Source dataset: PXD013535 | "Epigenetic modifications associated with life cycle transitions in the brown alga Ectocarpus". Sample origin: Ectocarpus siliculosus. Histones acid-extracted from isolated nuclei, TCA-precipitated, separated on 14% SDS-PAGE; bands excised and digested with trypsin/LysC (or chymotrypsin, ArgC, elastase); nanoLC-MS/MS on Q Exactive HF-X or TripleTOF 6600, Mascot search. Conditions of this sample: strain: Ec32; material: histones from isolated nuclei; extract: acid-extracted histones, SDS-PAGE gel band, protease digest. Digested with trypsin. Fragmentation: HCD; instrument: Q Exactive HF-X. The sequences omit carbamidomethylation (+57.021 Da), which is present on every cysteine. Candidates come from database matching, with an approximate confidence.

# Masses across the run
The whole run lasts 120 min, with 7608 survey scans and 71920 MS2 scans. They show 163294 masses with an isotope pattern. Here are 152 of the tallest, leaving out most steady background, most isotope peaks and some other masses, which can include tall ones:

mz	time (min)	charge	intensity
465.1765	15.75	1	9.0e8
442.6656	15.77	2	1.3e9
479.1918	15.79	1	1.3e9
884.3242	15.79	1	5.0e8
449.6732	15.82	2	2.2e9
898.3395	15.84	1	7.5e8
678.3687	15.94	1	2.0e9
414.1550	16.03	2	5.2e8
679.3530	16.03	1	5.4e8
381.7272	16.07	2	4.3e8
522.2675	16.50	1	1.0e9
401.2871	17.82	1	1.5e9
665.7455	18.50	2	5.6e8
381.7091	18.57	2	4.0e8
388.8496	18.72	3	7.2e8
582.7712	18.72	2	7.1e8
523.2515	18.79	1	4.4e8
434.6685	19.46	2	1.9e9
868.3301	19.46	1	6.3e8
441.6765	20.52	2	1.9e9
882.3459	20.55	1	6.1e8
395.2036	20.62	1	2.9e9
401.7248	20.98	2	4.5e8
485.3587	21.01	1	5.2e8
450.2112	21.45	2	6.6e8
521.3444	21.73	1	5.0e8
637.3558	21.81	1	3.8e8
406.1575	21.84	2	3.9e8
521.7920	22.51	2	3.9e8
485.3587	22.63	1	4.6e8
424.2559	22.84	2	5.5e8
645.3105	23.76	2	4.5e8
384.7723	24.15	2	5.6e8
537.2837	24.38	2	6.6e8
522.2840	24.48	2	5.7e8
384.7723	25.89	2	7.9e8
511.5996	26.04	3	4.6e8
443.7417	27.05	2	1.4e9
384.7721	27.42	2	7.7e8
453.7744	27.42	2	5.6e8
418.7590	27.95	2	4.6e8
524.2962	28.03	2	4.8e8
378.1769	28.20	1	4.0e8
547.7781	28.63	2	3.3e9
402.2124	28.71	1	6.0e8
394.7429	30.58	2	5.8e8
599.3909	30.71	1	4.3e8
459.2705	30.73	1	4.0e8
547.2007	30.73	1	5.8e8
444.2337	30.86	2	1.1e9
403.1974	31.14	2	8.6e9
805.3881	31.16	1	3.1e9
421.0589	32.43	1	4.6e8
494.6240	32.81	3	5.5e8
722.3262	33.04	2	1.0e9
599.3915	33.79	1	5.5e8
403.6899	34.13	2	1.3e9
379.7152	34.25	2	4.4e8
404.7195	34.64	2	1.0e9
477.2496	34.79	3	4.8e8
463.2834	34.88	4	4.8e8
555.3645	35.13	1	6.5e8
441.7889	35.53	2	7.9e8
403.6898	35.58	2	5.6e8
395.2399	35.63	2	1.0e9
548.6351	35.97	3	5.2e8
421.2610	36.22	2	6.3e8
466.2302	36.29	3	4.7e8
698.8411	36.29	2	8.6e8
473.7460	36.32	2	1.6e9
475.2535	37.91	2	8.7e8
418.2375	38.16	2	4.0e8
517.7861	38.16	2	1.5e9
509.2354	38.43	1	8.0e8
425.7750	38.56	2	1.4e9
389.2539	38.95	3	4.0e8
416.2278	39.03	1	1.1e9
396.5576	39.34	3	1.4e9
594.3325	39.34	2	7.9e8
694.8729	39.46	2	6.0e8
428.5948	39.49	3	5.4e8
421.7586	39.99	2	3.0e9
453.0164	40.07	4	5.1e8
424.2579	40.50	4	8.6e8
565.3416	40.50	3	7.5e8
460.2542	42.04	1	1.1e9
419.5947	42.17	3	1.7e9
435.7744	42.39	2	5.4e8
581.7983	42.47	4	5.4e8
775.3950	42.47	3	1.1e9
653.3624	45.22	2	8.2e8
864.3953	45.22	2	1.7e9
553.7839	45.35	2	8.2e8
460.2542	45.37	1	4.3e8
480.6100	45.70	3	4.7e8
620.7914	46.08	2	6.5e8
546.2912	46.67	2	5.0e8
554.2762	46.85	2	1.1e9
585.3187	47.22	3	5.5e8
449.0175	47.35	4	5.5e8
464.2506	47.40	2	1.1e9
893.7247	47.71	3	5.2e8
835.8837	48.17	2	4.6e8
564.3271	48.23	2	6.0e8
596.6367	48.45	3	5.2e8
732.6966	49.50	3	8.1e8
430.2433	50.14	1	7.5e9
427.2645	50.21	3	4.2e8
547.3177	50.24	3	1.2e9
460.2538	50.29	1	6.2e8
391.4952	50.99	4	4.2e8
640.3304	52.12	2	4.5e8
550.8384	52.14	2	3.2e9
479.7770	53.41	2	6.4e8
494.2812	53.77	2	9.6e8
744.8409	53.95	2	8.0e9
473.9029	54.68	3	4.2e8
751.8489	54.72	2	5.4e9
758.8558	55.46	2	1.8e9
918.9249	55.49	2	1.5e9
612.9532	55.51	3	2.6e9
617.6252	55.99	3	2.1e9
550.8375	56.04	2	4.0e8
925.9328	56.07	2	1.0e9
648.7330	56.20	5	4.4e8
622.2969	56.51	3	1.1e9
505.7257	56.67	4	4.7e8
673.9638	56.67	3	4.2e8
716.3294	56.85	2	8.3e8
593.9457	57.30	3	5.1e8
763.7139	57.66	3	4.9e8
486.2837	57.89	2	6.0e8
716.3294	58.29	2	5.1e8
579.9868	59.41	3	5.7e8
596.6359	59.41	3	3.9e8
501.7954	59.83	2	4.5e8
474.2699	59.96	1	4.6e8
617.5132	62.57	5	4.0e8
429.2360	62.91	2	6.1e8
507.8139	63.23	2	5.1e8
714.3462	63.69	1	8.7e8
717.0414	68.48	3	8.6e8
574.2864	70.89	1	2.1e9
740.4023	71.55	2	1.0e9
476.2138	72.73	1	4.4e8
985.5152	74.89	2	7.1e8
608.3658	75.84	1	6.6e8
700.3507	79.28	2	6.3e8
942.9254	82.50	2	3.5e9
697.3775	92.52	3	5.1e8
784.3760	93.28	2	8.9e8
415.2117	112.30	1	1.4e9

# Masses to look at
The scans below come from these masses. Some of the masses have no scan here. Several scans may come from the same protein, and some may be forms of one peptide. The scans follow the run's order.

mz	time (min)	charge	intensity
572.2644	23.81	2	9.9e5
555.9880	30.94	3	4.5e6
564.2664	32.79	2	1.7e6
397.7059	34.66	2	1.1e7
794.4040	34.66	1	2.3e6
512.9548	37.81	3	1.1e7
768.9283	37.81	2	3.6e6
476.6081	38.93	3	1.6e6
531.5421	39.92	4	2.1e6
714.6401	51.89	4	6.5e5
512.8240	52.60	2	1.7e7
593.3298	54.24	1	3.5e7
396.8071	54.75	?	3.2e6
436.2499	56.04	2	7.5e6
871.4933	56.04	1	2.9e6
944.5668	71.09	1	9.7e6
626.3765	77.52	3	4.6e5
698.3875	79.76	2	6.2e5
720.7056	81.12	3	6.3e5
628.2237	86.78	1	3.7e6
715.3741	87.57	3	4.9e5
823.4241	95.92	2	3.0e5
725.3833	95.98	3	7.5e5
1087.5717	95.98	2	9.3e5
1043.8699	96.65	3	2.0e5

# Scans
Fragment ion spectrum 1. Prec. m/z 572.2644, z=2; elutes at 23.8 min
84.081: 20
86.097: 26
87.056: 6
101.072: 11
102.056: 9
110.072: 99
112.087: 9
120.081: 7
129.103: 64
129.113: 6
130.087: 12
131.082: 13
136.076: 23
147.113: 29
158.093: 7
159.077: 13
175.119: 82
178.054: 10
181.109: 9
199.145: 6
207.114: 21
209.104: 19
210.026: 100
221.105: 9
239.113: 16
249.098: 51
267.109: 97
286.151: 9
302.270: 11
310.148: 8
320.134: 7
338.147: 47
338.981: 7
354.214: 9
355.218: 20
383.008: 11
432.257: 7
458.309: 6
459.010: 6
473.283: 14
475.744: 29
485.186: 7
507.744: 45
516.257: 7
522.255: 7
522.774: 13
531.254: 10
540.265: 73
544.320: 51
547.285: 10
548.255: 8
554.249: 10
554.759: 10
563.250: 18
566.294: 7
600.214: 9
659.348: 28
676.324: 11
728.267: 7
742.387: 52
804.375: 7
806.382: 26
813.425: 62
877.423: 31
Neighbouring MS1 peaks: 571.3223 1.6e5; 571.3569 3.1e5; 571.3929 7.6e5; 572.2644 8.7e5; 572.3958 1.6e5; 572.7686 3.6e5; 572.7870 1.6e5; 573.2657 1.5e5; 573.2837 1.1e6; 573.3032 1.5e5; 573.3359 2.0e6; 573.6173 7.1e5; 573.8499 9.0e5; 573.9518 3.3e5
Fragment assignments: 86.10 is imm. L/I | 101.07 is imm. Q | 102.06 is a1 | 110.07 is imm. H | 112.09 is imm. R-NH3 | 129.11 is imm. R | 158.09 is y1-NH3 | 175.12 is y1 | 181.11 is internal-HA-CO | 209.10 is internal-HA | 239.11 is a2 | 249.10 is b2-H2O | 267.11 is b2 | 286.15 is y2-NH3 | 310.15 is a3 | 320.13 is b3-H2O | 338.15 is b3 | 473.28 is y4 | 475.74 is y9-CH4SO^2+ | 485.19 is b4 | 507.74 is y9^2+ | 540.27 is prec-CH4SO^2+ | 544.32 is y5 | 600.21 is b5 | 659.35 is y6 | 728.27 is b7 | 742.39 is y7-CH4SO | 806.38 is y7 | 813.43 is y8-CH4SO | 877.42 is y8
Top candidate: [+42.0106]-SHAM[+15.9949]DAGIQR 99%
Protein: Arf-GAP domain-containing protein (Esi_0018_0046, D7FNH5)

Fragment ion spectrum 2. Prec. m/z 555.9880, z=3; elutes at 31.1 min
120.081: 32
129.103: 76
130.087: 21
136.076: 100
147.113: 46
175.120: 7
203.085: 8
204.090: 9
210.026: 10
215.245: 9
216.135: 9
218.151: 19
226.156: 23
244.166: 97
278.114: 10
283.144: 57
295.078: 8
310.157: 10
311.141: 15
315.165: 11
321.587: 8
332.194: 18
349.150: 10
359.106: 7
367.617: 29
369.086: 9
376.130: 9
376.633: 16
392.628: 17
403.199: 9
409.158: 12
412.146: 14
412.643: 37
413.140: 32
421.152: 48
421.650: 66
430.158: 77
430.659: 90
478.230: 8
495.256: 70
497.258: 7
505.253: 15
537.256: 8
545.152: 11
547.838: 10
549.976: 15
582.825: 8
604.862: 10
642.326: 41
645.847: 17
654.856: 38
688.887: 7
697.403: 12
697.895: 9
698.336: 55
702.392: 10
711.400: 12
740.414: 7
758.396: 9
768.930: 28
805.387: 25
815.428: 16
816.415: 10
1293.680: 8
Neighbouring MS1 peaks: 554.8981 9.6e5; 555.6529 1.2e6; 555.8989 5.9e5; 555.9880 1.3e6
Fragment assignments: 129.10 is y1-H2O | 130.09 is y1-NH3 | 147.11 is y1 | 226.16 is y2-H2O | 244.17 is y2 | 549.98 is prec-NH3^3+ | 582.83 is b11^2+ | 604.86 is y11^2+ | 645.85 is b13-H2O^2+ | 654.86 is b13^2+ | 702.39 is b14-H2O^2+ | 711.40 is b14^2+ | 740.41 is y14^2+ | 768.93 is y15^2+
Top candidate: KGAAEPNRQIVGSIPK isolated at M+1 90%
Protein: Large ribosomal subunit protein uL11c (rpl11, D1J714)

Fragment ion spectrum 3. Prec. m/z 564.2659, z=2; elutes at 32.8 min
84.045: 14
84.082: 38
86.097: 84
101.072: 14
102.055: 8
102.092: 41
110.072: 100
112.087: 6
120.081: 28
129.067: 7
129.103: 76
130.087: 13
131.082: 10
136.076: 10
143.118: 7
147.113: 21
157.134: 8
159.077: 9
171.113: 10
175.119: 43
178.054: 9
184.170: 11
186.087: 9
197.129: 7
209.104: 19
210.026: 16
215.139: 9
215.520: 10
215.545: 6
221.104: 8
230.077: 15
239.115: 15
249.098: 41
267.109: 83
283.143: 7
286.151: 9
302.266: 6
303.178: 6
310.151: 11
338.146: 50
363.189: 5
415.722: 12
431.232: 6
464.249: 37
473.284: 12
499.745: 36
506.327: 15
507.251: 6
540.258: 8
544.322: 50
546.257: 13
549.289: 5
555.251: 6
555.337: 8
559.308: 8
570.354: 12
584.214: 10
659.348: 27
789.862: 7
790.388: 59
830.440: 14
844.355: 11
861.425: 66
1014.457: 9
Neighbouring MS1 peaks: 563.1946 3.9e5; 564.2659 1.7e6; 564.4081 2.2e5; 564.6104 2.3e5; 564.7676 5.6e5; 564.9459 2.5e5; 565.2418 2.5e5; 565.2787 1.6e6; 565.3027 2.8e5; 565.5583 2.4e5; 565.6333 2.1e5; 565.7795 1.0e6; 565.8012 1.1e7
Against scan 1, the neutral mass is about 16.00 Da lighter. Recurring here: that scan's b2, b3, y1, y4, y5 and y6. Shifted by that mass, divided by the ion's charge: scan 1's b5 to 584.21, y7 to 790.39, y8 to 861.43, y9^2+ to 499.75.
Fragment assignments: 84.05 is imm. Q-NH3 | 86.10 is imm. L/I | 101.07 is imm. Q | 102.06 is a1 | 110.07 is imm. H | 112.09 is imm. R-NH3 | 129.07 is internal-AG | 143.12 is internal-GI-CO | 171.11 is internal-GI | 175.12 is y1 | 209.10 is internal-HA | 239.12 is a2 | 249.10 is b2-H2O | 267.11 is b2 | 286.15 is y2-NH3 | 303.18 is y2 | 310.15 is a3 | 338.15 is b3 | 473.28 is y4 | 499.75 is y9^2+ | 544.32 is y5 | 584.21 is b5 | 659.35 is y6 | 790.39 is y7 | 861.43 is y8
Top candidate: [+42.0106]-SHAMDAGIQR 99%
Protein: Arf-GAP domain-containing protein (Esi_0018_0046, D7FNH5)

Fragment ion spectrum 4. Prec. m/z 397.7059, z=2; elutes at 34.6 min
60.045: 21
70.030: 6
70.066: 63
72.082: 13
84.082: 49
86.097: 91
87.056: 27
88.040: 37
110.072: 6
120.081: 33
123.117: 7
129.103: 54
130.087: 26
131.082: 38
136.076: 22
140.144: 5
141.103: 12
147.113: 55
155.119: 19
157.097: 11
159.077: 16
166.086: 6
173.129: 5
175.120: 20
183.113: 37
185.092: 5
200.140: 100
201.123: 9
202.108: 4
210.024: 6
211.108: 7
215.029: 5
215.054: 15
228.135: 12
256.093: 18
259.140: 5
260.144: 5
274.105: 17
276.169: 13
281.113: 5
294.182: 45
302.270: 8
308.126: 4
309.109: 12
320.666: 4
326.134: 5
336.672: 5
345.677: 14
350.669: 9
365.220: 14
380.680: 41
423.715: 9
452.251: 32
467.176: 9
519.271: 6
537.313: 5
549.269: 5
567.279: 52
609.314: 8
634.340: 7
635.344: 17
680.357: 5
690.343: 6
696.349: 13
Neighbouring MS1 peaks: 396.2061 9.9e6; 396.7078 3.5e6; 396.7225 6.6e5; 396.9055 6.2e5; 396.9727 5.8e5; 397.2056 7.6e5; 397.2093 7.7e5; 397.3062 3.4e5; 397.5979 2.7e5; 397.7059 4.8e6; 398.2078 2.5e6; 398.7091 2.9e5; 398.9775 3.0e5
Fragment assignments: 60.05 is imm. S | 84.08 is imm. K-NH3 | 86.10 is imm. L/I | 87.06 is a1 | 88.04 is imm. D | 120.08 is imm. F | 129.10 is y1-H2O | 130.09 is y1-NH3 | 131.08 is internal-SA-CO | 147.11 is y1 | 159.08 is internal-SA | 200.14 is a2 | 211.11 is b2-NH3 | 228.14 is b2 | 256.09 is internal-DSA-H2O | 274.11 is internal-DSA | 276.17 is y2-H2O | 294.18 is y2 | 326.13 is b3-NH3 | 365.22 is y3 | 452.25 is y4 | 549.27 is y5-H2O | 567.28 is y5 | 680.36 is y6
Top candidate: NLDSAFK 99%
Protein: Large ribosomal subunit protein uL11c (rpl11, D1J714)

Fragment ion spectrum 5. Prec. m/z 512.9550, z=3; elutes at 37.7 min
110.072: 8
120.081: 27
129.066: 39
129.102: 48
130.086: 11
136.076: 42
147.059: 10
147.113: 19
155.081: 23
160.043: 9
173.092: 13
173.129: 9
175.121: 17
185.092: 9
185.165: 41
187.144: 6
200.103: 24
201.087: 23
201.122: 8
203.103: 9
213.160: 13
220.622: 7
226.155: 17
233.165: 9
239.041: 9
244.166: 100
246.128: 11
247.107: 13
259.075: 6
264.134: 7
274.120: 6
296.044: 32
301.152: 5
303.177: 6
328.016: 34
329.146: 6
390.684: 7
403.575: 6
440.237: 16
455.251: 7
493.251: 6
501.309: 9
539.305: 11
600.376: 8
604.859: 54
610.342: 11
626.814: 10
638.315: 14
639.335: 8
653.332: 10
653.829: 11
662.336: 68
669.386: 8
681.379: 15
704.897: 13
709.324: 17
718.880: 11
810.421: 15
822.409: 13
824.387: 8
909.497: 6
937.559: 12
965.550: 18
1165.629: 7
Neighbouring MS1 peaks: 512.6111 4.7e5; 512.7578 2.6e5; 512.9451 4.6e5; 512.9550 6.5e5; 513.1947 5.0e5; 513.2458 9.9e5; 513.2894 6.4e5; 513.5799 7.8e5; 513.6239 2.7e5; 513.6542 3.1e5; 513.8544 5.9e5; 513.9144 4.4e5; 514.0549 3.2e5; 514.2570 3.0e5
Fragment assignments: 129.07 is b2 | 129.10 is y1-H2O | 130.09 is y1-NH3 | 147.11 is y1 | 200.10 is b3 | 226.16 is y2-H2O | 244.17 is y2 | 301.15 is a4 | 329.15 is b4 | 501.31 is y5 | 600.38 is y6 | 604.86 is y11^2+ | 669.39 is y12^2+ | 704.90 is y13^2+
Top candidate: GAAEPNRQIVGSIPK 99%
Protein: Large ribosomal subunit protein uL11c (rpl11, D1J714)

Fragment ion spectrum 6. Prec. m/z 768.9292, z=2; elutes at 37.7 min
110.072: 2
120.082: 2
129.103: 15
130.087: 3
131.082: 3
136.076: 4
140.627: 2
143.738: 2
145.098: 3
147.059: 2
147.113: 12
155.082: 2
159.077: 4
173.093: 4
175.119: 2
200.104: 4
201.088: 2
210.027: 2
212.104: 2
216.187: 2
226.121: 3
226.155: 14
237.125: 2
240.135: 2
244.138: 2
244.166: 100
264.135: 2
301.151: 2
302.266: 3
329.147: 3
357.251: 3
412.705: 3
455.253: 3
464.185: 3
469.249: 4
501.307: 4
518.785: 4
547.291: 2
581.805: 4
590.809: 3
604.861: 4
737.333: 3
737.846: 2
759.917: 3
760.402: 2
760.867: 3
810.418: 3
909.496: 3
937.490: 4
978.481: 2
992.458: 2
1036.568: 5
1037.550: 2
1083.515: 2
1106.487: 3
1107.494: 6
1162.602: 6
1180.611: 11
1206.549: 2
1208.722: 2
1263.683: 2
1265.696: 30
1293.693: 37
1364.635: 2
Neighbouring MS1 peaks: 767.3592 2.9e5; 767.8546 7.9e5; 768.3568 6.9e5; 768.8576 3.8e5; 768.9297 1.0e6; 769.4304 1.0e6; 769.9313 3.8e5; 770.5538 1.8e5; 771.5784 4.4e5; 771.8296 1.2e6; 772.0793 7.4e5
Same neutral mass as scan 5, in a different charge state and at about the same time. Recurring here: scan 5's b3, b4, y1, y2, y5 and y11^2+.
Fragment assignments: 129.10 is y1-H2O | 130.09 is y1-NH3 | 147.11 is y1 | 173.09 is internal-AE-CO | 200.10 is b3 | 201.09 is internal-AE | 212.10 is internal-PN | 226.16 is y2-H2O | 244.17 is y2 | 301.15 is a4 | 329.15 is b4 | 357.25 is y3 | 412.71 is b8^2+ | 469.25 is b9^2+ | 501.31 is y5 | 518.79 is b10^2+ | 547.29 is b11^2+ | 581.81 is b12-H2O^2+ | 590.81 is b12^2+ | 604.86 is y11^2+ | 759.92 is prec-H2O^2+ | 909.50 is a9 | 937.49 is b9 | 1036.57 is b10 | 1162.60 is b12-H2O | 1180.61 is b12 | 1208.72 is y11 | 1265.70 is a13 | 1293.69 is b13
Top candidate: GAAEPNRQIVGSIPK 98%
Protein: Large ribosomal subunit protein uL11c (rpl11, D1J714)

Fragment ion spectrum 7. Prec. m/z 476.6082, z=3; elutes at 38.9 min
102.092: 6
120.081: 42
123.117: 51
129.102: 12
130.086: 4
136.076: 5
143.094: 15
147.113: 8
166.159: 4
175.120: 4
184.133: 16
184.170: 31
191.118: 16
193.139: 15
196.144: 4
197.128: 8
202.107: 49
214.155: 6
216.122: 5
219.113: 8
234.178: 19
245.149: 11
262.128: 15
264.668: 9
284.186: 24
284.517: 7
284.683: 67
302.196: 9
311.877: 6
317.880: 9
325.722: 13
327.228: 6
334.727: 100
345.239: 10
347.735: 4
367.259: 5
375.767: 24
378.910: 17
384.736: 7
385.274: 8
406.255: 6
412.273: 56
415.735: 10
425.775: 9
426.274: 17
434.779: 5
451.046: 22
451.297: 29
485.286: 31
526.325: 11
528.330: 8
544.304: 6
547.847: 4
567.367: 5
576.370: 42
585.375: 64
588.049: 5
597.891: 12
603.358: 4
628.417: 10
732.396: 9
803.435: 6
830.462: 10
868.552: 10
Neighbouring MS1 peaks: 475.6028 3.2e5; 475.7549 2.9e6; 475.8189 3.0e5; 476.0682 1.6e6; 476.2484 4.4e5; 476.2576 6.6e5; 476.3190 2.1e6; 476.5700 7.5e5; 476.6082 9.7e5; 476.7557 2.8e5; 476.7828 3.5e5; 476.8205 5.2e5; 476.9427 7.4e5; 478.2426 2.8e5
Fragment assignments: nothing assigned
Top candidate: no reliable match

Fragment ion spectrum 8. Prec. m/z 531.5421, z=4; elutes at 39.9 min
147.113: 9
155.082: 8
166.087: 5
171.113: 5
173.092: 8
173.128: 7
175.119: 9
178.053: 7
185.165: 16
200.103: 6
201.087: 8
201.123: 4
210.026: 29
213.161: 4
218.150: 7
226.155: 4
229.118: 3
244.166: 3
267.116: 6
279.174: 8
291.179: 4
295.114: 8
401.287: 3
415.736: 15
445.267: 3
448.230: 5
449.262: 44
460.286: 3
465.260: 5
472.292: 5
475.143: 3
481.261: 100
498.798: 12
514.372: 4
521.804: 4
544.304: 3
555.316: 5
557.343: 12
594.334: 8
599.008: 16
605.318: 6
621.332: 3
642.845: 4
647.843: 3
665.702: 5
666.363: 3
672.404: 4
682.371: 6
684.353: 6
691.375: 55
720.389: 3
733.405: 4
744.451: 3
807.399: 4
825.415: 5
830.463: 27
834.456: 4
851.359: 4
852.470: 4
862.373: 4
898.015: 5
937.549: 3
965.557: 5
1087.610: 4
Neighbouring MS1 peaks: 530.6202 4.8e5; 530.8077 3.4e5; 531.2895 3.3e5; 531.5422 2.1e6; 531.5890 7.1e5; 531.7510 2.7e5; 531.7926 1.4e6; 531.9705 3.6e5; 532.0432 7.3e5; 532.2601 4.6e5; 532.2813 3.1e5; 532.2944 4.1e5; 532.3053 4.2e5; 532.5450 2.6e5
Against scan 6, the neutral mass is about 586.30 Da heavier. Shared peaks include scan 6's b3 and y1. Shifted by that mass, divided by the ion's charge: that scan's y2 to 830.46 (y7 here), y5 to 1087.61 (y10 here), y11^2+ to 898.02 (y16^2+ here).
Fragment assignments: 147.11 is y1 | 200.10 is b3 | 415.74 is y7^2+ | 544.30 is y10^2+ | 599.01 is y16^3+ | 605.32 is y5 | 665.70 is y18^3+ | 733.41 is y6 | 830.46 is y7 | 898.02 is y16^2+ | 1087.61 is y10
Top candidate: GAAEPNRQIVGSIPKSEIEK 90%
Protein: Large ribosomal subunit protein uL11c (rpl11, D1J714)

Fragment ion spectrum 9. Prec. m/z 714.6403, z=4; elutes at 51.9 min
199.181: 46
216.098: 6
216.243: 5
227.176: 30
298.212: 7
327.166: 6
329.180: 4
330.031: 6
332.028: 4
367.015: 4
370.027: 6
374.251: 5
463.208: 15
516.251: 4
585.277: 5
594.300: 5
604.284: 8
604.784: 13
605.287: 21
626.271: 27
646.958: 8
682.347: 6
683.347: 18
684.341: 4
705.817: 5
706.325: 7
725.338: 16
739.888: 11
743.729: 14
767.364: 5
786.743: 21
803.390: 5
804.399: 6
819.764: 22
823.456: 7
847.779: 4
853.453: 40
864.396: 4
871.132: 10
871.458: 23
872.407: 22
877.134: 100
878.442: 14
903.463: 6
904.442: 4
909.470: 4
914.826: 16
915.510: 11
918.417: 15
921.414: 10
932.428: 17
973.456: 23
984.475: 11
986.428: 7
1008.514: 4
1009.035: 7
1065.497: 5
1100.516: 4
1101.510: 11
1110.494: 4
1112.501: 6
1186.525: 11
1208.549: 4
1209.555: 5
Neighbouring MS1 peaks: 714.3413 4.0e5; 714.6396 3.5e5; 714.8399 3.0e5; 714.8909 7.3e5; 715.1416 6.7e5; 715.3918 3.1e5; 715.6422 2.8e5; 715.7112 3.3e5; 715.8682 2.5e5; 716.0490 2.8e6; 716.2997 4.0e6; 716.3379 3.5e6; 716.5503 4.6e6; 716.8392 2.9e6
Fragment assignments: 199.18 is a2 | 227.18 is b2 | 298.21 is b3 | 683.35 is y15^2+ | 739.89 is y16^2+ | 743.73 is y23^3+ | 786.74 is y24^3+ | 819.76 is y25^3+ | 853.45 is y26^3+ | 877.13 is y27^3+ | 903.46 is y19^2+ | 914.83 is y28^3+ | 984.48 is y12
Top candidate: LLATVEGRPLPTELPQRPPPSSSGGGGGK 90%
Protein: Arf-GAP domain-containing protein (Esi_0018_0046, D7FNH5)

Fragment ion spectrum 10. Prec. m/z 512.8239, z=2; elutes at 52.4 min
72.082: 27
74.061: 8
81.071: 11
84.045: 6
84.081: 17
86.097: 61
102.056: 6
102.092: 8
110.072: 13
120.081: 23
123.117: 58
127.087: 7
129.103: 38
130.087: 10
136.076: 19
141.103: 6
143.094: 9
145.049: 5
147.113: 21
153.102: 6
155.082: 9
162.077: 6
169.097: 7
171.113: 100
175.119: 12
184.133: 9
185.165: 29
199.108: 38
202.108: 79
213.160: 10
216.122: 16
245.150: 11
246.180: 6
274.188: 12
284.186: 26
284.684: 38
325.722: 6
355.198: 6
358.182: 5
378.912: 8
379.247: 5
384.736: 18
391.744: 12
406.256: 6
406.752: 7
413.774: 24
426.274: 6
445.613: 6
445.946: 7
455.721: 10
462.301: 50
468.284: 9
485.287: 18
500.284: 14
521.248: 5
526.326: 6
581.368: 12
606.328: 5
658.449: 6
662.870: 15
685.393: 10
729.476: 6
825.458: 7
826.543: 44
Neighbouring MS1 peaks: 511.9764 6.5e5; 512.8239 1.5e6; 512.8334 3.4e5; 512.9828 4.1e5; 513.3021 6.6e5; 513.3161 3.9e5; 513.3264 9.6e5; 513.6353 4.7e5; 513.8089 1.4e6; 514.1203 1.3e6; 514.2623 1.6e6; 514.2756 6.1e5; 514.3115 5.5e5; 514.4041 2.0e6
Fragment assignments: 72.08 is imm. V | 74.06 is a1 | 84.08 is imm. K-NH3 | 86.10 is imm. L/I | 129.10 is y1-H2O | 130.09 is y1-NH3 | 147.11 is y1 | 171.11 is a2 | 199.11 is b2 | 246.18 is y2 | 355.20 is internal-PASV | 413.77 is y8^2+ | 462.30 is y9^2+ | 468.28 is internal-PASVL | 581.37 is internal-PASVLL | 658.45 is y6 | 826.54 is y8
Top candidate: TPPASVLLVK 99%
Protein: Large ribosomal subunit protein uL11c (rpl11, D1J714)

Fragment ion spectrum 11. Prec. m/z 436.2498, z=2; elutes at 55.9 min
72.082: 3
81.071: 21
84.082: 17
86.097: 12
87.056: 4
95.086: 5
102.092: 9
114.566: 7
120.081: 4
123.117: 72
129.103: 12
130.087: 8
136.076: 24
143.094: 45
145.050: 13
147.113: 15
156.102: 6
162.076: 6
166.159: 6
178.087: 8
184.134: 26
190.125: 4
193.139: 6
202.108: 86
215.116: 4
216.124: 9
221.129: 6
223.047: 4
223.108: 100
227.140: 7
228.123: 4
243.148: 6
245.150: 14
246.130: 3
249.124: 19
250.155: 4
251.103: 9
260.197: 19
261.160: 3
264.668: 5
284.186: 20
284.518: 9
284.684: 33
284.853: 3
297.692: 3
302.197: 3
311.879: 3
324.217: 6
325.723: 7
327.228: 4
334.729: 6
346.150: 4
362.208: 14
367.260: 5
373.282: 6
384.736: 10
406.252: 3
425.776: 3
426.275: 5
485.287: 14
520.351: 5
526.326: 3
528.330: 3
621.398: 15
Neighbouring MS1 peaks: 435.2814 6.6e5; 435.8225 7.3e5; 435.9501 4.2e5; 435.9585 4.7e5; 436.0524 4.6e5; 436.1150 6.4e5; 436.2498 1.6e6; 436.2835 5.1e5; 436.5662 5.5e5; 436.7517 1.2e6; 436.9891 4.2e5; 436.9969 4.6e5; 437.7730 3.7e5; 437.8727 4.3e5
Fragment assignments: 84.08 is imm. K-NH3 | 86.10 is imm. L/I | 120.08 is imm. F | 129.10 is y1-H2O | 130.09 is y1-NH3 | 136.08 is imm. Y | 147.11 is y1 | 223.11 is a2 | 251.10 is b2 | 260.20 is y2 | 302.20 is y5-H2O^2+ | 362.21 is internal-TFI | 373.28 is y3 | 520.35 is y4 | 621.40 is y5
Top candidate: SYTFILK 99%
Protein: Large ribosomal subunit protein uL11c (rpl11, D1J714)

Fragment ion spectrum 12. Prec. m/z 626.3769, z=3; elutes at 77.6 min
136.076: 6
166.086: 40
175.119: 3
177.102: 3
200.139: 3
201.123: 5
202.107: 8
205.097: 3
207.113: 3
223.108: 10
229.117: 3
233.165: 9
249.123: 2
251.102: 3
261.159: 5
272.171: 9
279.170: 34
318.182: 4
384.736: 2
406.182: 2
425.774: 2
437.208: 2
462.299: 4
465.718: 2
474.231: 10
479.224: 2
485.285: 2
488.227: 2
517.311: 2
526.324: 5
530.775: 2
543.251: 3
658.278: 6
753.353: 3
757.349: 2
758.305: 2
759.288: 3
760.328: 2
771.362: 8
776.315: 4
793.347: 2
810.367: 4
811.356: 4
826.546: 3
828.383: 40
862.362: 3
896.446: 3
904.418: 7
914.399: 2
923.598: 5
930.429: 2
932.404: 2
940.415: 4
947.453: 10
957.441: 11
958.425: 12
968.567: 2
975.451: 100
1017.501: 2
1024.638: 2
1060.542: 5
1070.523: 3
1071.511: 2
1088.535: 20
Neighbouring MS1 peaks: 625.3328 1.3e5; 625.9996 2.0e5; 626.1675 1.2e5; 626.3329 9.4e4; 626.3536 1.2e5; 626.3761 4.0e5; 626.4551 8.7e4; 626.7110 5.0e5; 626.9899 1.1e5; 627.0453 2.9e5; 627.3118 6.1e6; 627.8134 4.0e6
Fragment assignments: 136.08 is imm. Y | 223.11 is a2 | 251.10 is b2 | 462.30 is y9^2+ | 826.55 is y8 | 923.60 is y9 | 1024.64 is y10
Top candidate: SYTFILKTPPASVLLVK 90%
Protein: Large ribosomal subunit protein uL11c (rpl11, D1J714)
Probably co-isolated: AKGNGDDLGFLF [z=2] - 166.09 is y1 | 200.14 is b2 | 279.17 is y2 | 543.25 is b6 | 658.28 is b7 | 771.36 is b8 | 828.38 is b9 | 975.45 is b10 | 1088.54 is b11

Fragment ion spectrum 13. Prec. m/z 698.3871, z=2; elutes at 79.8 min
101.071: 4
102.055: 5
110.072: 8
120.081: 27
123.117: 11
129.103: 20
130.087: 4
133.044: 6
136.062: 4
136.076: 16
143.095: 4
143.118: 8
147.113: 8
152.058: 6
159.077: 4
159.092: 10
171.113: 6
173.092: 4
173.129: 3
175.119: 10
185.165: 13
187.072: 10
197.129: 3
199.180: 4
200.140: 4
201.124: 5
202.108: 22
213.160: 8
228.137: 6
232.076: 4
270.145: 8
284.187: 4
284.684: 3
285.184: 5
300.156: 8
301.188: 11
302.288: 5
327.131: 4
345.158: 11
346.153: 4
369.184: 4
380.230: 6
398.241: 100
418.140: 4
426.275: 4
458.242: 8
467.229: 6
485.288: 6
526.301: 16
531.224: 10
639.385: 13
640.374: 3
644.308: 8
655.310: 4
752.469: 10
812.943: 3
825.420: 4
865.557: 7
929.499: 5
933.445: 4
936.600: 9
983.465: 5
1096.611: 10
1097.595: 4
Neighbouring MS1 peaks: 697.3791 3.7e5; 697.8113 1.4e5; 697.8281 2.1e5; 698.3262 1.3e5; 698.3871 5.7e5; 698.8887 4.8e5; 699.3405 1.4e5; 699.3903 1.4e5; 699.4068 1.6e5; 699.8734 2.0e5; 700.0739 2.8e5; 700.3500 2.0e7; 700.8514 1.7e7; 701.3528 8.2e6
Fragment assignments: 129.10 is y1-H2O | 130.09 is y1-NH3 | 133.04 is imm. C(cam) | 143.12 is internal-LG-CO | 147.11 is y1 | 159.08 is a2 | 171.11 is internal-LG | 187.07 is b2 | 232.08 is internal-CA | 300.16 is b3 | 301.19 is y3 | 345.16 is internal-AIC | 380.23 is y4-H2O | 398.24 is y4 | 458.24 is internal-ICAL | 526.30 is y6 | 531.22 is b5 | 639.39 is y7 | 644.31 is b6 | 752.47 is y8 | 865.56 is y9 | 1096.61 is y11
Top candidate: DAICALILGAPPGK 99%
Protein: K Homology domain-containing protein (Esi_0114_0059, D8LD80)

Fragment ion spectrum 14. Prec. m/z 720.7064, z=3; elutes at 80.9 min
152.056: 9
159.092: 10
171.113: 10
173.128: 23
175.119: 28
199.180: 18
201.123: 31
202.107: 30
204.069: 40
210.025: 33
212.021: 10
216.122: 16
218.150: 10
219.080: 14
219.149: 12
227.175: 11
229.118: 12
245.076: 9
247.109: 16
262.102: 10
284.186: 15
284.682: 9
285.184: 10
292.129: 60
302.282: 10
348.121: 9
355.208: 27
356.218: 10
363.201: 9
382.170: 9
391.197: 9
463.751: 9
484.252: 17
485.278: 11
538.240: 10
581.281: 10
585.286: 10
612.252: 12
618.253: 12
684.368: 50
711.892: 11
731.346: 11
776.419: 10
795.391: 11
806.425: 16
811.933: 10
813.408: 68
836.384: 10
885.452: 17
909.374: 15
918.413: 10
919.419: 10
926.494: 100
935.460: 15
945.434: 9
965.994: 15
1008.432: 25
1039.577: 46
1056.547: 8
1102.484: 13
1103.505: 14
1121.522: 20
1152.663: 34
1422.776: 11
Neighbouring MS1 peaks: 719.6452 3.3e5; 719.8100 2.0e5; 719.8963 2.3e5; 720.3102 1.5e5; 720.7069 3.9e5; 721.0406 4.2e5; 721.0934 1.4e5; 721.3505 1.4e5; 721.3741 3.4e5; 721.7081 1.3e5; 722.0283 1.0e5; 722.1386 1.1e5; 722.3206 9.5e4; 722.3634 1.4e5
Fragment assignments: 199.18 is internal-LI-CO | 201.12 is y2-NH3 | 218.15 is y2 | 219.08 is internal-M[+15.9949]A | 227.18 is internal-LI | 247.11 is internal-VM[+15.9949] | 292.13 is b3 | 348.12 is internal-M[+15.9949]AE | 355.21 is y3 | 356.22 is internal-ILE | 363.20 is a4 | 391.20 is b4 | 463.75 is y8^2+ | 484.25 is y4 | 538.24 is b5 | 684.37 is y6 | 711.89 is y14^2+ | 776.42 is y15^2+ | 795.39 is y7-H2O | 811.93 is y16^2+ | 813.41 is y7 | 885.45 is y17^2+ | 909.37 is b10 | 926.49 is y8 | 1008.43 is b11 | 1039.58 is y9 | 1103.51 is b12-H2O | 1121.52 is b12 | 1152.66 is y10 | 1422.78 is y14
Top candidate: SGFVM[+15.9949]AEGGGVLILESLEHAK 99%
Protein: Nodulation protein E (KAS, D8LBL8)

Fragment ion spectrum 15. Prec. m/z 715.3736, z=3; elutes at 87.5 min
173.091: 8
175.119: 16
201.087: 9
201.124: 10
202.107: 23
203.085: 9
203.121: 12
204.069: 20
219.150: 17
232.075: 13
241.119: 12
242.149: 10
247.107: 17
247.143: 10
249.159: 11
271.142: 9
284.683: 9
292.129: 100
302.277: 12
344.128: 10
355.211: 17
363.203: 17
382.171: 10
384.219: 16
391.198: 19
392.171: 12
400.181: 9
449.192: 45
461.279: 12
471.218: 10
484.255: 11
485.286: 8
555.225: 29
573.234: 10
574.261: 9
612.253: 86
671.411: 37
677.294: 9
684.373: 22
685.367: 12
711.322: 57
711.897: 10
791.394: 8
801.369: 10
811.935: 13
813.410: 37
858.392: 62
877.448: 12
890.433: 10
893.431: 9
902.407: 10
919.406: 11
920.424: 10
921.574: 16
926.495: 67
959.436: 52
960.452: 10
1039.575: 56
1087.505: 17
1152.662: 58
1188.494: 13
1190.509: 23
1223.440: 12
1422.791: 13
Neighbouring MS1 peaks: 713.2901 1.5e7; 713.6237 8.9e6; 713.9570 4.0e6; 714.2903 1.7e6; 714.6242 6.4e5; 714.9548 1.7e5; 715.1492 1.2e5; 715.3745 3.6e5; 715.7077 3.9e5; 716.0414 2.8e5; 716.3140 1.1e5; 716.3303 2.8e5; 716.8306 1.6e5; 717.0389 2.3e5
Relative to scan 14, the neutral mass is about 16.00 Da lighter. Recurring here: scan 14's y6, y7, y8, y9, y10, y14, y14^2+ and y16^2+. Shifted by that mass, divided by the ion's charge: scan 14's y17^2+ to 877.45.
Fragment assignments: 201.12 is y2-NH3 | 271.14 is internal-GGGV | 292.13 is b3 | 355.21 is y3 | 363.20 is a4 | 391.20 is b4 | 484.26 is y4 | 684.37 is y6 | 711.90 is y14^2+ | 811.94 is y16^2+ | 813.41 is y7 | 877.45 is y17^2+ | 926.50 is y8 | 1039.58 is y9 | 1087.51 is b12-H2O | 1152.66 is y10 | 1422.79 is y14
Top candidate: SGFVMAEGGGVLILESLEHAK 99%
Protein: Nodulation protein E (KAS, D8LBL8)

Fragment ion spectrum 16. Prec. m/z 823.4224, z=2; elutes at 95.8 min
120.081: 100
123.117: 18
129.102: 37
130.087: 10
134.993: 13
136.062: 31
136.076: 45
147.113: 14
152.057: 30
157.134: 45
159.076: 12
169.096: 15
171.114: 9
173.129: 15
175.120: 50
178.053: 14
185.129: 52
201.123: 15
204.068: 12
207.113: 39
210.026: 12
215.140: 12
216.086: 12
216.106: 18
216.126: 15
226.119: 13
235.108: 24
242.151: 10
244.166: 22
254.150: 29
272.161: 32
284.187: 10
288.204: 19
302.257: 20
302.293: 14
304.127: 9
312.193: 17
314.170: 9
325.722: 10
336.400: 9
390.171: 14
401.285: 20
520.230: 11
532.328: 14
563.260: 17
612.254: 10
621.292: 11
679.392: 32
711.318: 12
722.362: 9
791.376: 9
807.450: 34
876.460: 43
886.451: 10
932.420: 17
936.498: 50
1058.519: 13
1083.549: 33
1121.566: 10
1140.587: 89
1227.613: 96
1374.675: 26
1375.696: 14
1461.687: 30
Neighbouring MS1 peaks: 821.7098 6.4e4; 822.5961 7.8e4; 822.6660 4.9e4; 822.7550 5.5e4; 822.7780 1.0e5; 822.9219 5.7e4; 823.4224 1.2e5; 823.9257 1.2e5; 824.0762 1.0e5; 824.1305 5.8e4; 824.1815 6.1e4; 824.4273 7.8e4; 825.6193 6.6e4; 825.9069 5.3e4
Fragment assignments: 120.08 is imm. F | 157.13 is a2 | 159.08 is internal-AS | 175.12 is y1 | 185.13 is b2 | 207.11 is internal-SF-CO | 235.11 is internal-SF | 244.17 is a3 | 254.15 is b3-H2O | 272.16 is b3 | 288.20 is y2 | 401.29 is y3 | 532.33 is y4 | 679.39 is y5 | 722.36 is y12-H2O^2+ | 807.45 is y6 | 936.50 is y7 | 1083.55 is y8 | 1140.59 is y9 | 1227.61 is y10 | 1374.68 is y11
Top candidate: LASFSGFEQFMLLR 99%
Protein: Antibiotic biosynthesis monooxygenase (Esi_0000_0313, D8LB88)

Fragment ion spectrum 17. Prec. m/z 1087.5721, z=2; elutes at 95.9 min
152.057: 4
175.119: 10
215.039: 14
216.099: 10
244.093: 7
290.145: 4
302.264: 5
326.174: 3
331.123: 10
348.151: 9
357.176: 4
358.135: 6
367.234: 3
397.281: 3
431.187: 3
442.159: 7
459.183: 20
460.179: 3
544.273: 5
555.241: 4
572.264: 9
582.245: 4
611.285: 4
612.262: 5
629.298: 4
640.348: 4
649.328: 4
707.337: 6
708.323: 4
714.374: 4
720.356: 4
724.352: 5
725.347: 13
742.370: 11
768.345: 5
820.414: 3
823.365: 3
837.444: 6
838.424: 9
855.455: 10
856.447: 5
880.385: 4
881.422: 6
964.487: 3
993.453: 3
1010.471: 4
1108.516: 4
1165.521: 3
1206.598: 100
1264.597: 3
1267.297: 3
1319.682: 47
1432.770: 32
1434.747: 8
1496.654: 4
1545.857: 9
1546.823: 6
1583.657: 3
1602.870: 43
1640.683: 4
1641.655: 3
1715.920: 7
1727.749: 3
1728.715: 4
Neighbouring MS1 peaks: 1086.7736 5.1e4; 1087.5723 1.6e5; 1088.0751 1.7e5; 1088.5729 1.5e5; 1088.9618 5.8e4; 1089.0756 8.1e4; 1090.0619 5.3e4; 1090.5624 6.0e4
Fragment assignments: 175.12 is y1 | 216.10 is b2 | 244.09 is internal-DQ | 290.15 is y2 | 331.12 is b3 | 357.18 is internal-DQI | 358.14 is internal-NDQ | 397.28 is internal-IGLI | 431.19 is a4 | 442.16 is b4-NH3 | 459.18 is b4 | 544.27 is a5 | 555.24 is b5-NH3 | 572.26 is b5 | 582.25 is y4 | 611.29 is b6-H2O | 612.26 is b6-NH3 | 629.30 is b6 | 714.37 is a7 | 724.35 is b7-H2O | 725.35 is b7-NH3 | 742.37 is b7 | 768.35 is y6 | 837.44 is b8-H2O | 838.42 is b8-NH3 | 855.46 is b8 | 881.42 is y7 | 993.45 is y8-NH3 | 1010.47 is y8 | 1206.60 is y10 | 1319.68 is y11 | 1432.77 is y12 | 1545.86 is y13 | 1602.87 is y14
Top candidate: TNDQIGLIIPVEISVYEDR 99%
Protein: Large ribosomal subunit protein uL11c (rpl11, D1J714)

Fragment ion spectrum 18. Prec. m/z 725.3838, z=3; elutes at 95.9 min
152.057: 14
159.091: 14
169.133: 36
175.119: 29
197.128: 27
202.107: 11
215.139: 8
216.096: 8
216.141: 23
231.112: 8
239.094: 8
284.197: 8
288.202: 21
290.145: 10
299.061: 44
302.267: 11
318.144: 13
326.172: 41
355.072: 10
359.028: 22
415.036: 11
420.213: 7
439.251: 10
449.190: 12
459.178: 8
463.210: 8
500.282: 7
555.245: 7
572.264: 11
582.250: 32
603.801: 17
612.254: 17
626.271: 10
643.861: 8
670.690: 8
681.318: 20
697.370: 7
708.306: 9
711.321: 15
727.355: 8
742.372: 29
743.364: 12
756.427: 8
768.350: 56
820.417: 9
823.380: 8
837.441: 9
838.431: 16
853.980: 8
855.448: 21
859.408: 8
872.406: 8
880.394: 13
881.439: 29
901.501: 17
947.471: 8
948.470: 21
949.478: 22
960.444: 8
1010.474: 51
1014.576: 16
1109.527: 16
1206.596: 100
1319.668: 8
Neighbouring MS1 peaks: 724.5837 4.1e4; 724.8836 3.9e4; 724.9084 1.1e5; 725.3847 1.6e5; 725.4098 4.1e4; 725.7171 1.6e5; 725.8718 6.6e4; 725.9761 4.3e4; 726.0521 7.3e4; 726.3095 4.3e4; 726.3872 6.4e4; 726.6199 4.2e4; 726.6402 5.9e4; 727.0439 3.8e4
Same neutral mass as scan 17, in a different charge state and at about the same time. The peaks in common include scan 17's y1, y2, y4, y6, y7, y8, y10 and y11.
Fragment assignments: 169.13 is internal-PV-CO | 175.12 is y1 | 197.13 is internal-PV | 216.10 is b2 | 284.20 is internal-IGL | 290.15 is y2 | 326.17 is internal-PVE | 439.25 is internal-IPVE | 459.18 is b4 | 555.25 is b5-NH3 | 572.26 is b5 | 582.25 is y4 | 603.80 is y10^2+ | 612.25 is b6-NH3 | 681.32 is y5 | 742.37 is b7 | 768.35 is y6 | 837.44 is b8-H2O | 838.43 is b8-NH3 | 855.45 is b8 | 881.44 is y7 | 1010.47 is y8 | 1109.53 is y9 | 1206.60 is y10 | 1319.67 is y11
Top candidate: TNDQIGLIIPVEISVYEDR 99%
Protein: Large ribosomal subunit protein uL11c (rpl11, D1J714)

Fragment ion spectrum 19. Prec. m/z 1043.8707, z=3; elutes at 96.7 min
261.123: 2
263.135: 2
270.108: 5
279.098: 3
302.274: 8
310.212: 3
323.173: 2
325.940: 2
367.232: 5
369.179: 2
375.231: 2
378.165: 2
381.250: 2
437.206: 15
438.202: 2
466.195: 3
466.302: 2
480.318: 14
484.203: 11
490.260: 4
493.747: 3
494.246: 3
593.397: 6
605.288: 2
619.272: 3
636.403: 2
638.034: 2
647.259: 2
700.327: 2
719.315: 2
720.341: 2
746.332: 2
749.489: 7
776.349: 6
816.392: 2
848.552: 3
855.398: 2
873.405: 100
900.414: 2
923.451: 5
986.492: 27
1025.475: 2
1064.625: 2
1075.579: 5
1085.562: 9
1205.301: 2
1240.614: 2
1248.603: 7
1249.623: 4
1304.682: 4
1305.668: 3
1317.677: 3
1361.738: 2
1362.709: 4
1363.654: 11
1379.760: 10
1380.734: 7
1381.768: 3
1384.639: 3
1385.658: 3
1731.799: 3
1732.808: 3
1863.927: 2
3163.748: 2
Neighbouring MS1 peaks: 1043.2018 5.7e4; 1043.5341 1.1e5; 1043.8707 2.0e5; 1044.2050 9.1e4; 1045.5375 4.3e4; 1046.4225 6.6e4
Fragment assignments: nothing assigned
Top candidate: none found

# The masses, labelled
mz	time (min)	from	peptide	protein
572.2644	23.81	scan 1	[+42.0106]-SHAM[+15.9949]DAGIQR	Arf-GAP domain-containing protein (D7FNH5)
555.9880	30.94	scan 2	KGAAEPNRQIVGSIPK isolated at M+1	rpl11
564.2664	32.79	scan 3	[+42.0106]-SHAMDAGIQR	Arf-GAP domain-containing protein (D7FNH5)
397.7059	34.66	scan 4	NLDSAFK	rpl11
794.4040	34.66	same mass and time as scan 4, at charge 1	NLDSAFK	rpl11
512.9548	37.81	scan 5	GAAEPNRQIVGSIPK	rpl11
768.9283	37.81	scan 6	GAAEPNRQIVGSIPK	rpl11
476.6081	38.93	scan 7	unassigned	-
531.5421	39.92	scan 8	GAAEPNRQIVGSIPKSEIEK	rpl11
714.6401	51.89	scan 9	LLATVEGRPLPTELPQRPPPSSSGGGGGK	Arf-GAP domain-containing protein (D7FNH5)
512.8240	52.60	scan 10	TPPASVLLVK	rpl11
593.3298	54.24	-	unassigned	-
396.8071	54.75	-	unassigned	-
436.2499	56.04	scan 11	SYTFILK	rpl11
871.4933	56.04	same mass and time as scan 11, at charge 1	SYTFILK	rpl11
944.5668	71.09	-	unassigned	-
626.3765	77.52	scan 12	SYTFILKTPPASVLLVK	rpl11
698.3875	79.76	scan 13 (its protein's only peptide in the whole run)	DAICALILGAPPGK	K Homology domain-containing protein (D8LD80) (rests on one peptide)
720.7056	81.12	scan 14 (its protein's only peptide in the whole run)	SGFVM[+15.9949]AEGGGVLILESLEHAK	KAS (rests on one peptide)
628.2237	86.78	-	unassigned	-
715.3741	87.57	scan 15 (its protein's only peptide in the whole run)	SGFVMAEGGGVLILESLEHAK	KAS (rests on one peptide)
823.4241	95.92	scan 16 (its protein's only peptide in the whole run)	LASFSGFEQFMLLR	Antibiotic biosynthesis monooxygenase (D8LB88) (rests on one peptide)
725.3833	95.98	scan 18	TNDQIGLIIPVEISVYEDR	rpl11
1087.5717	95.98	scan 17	TNDQIGLIIPVEISVYEDR	rpl11
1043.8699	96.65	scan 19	unassigned	-

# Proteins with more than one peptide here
- Scans 1, 3 and 9: 2 peptides of Arf-GAP domain-containing protein (Esi_0018_0046, D7FNH5). These scans cover residues 2-11 and 114-142 of its 482 residues.
- Scans 2, 4, 5, 6, 8, 10, 11, 12, 17 and 18: 8 peptides of Large ribosomal subunit protein uL11c (rpl11, D1J714). These scans cover residues 46-81, 87-107 and 120-126 of its 141 residues.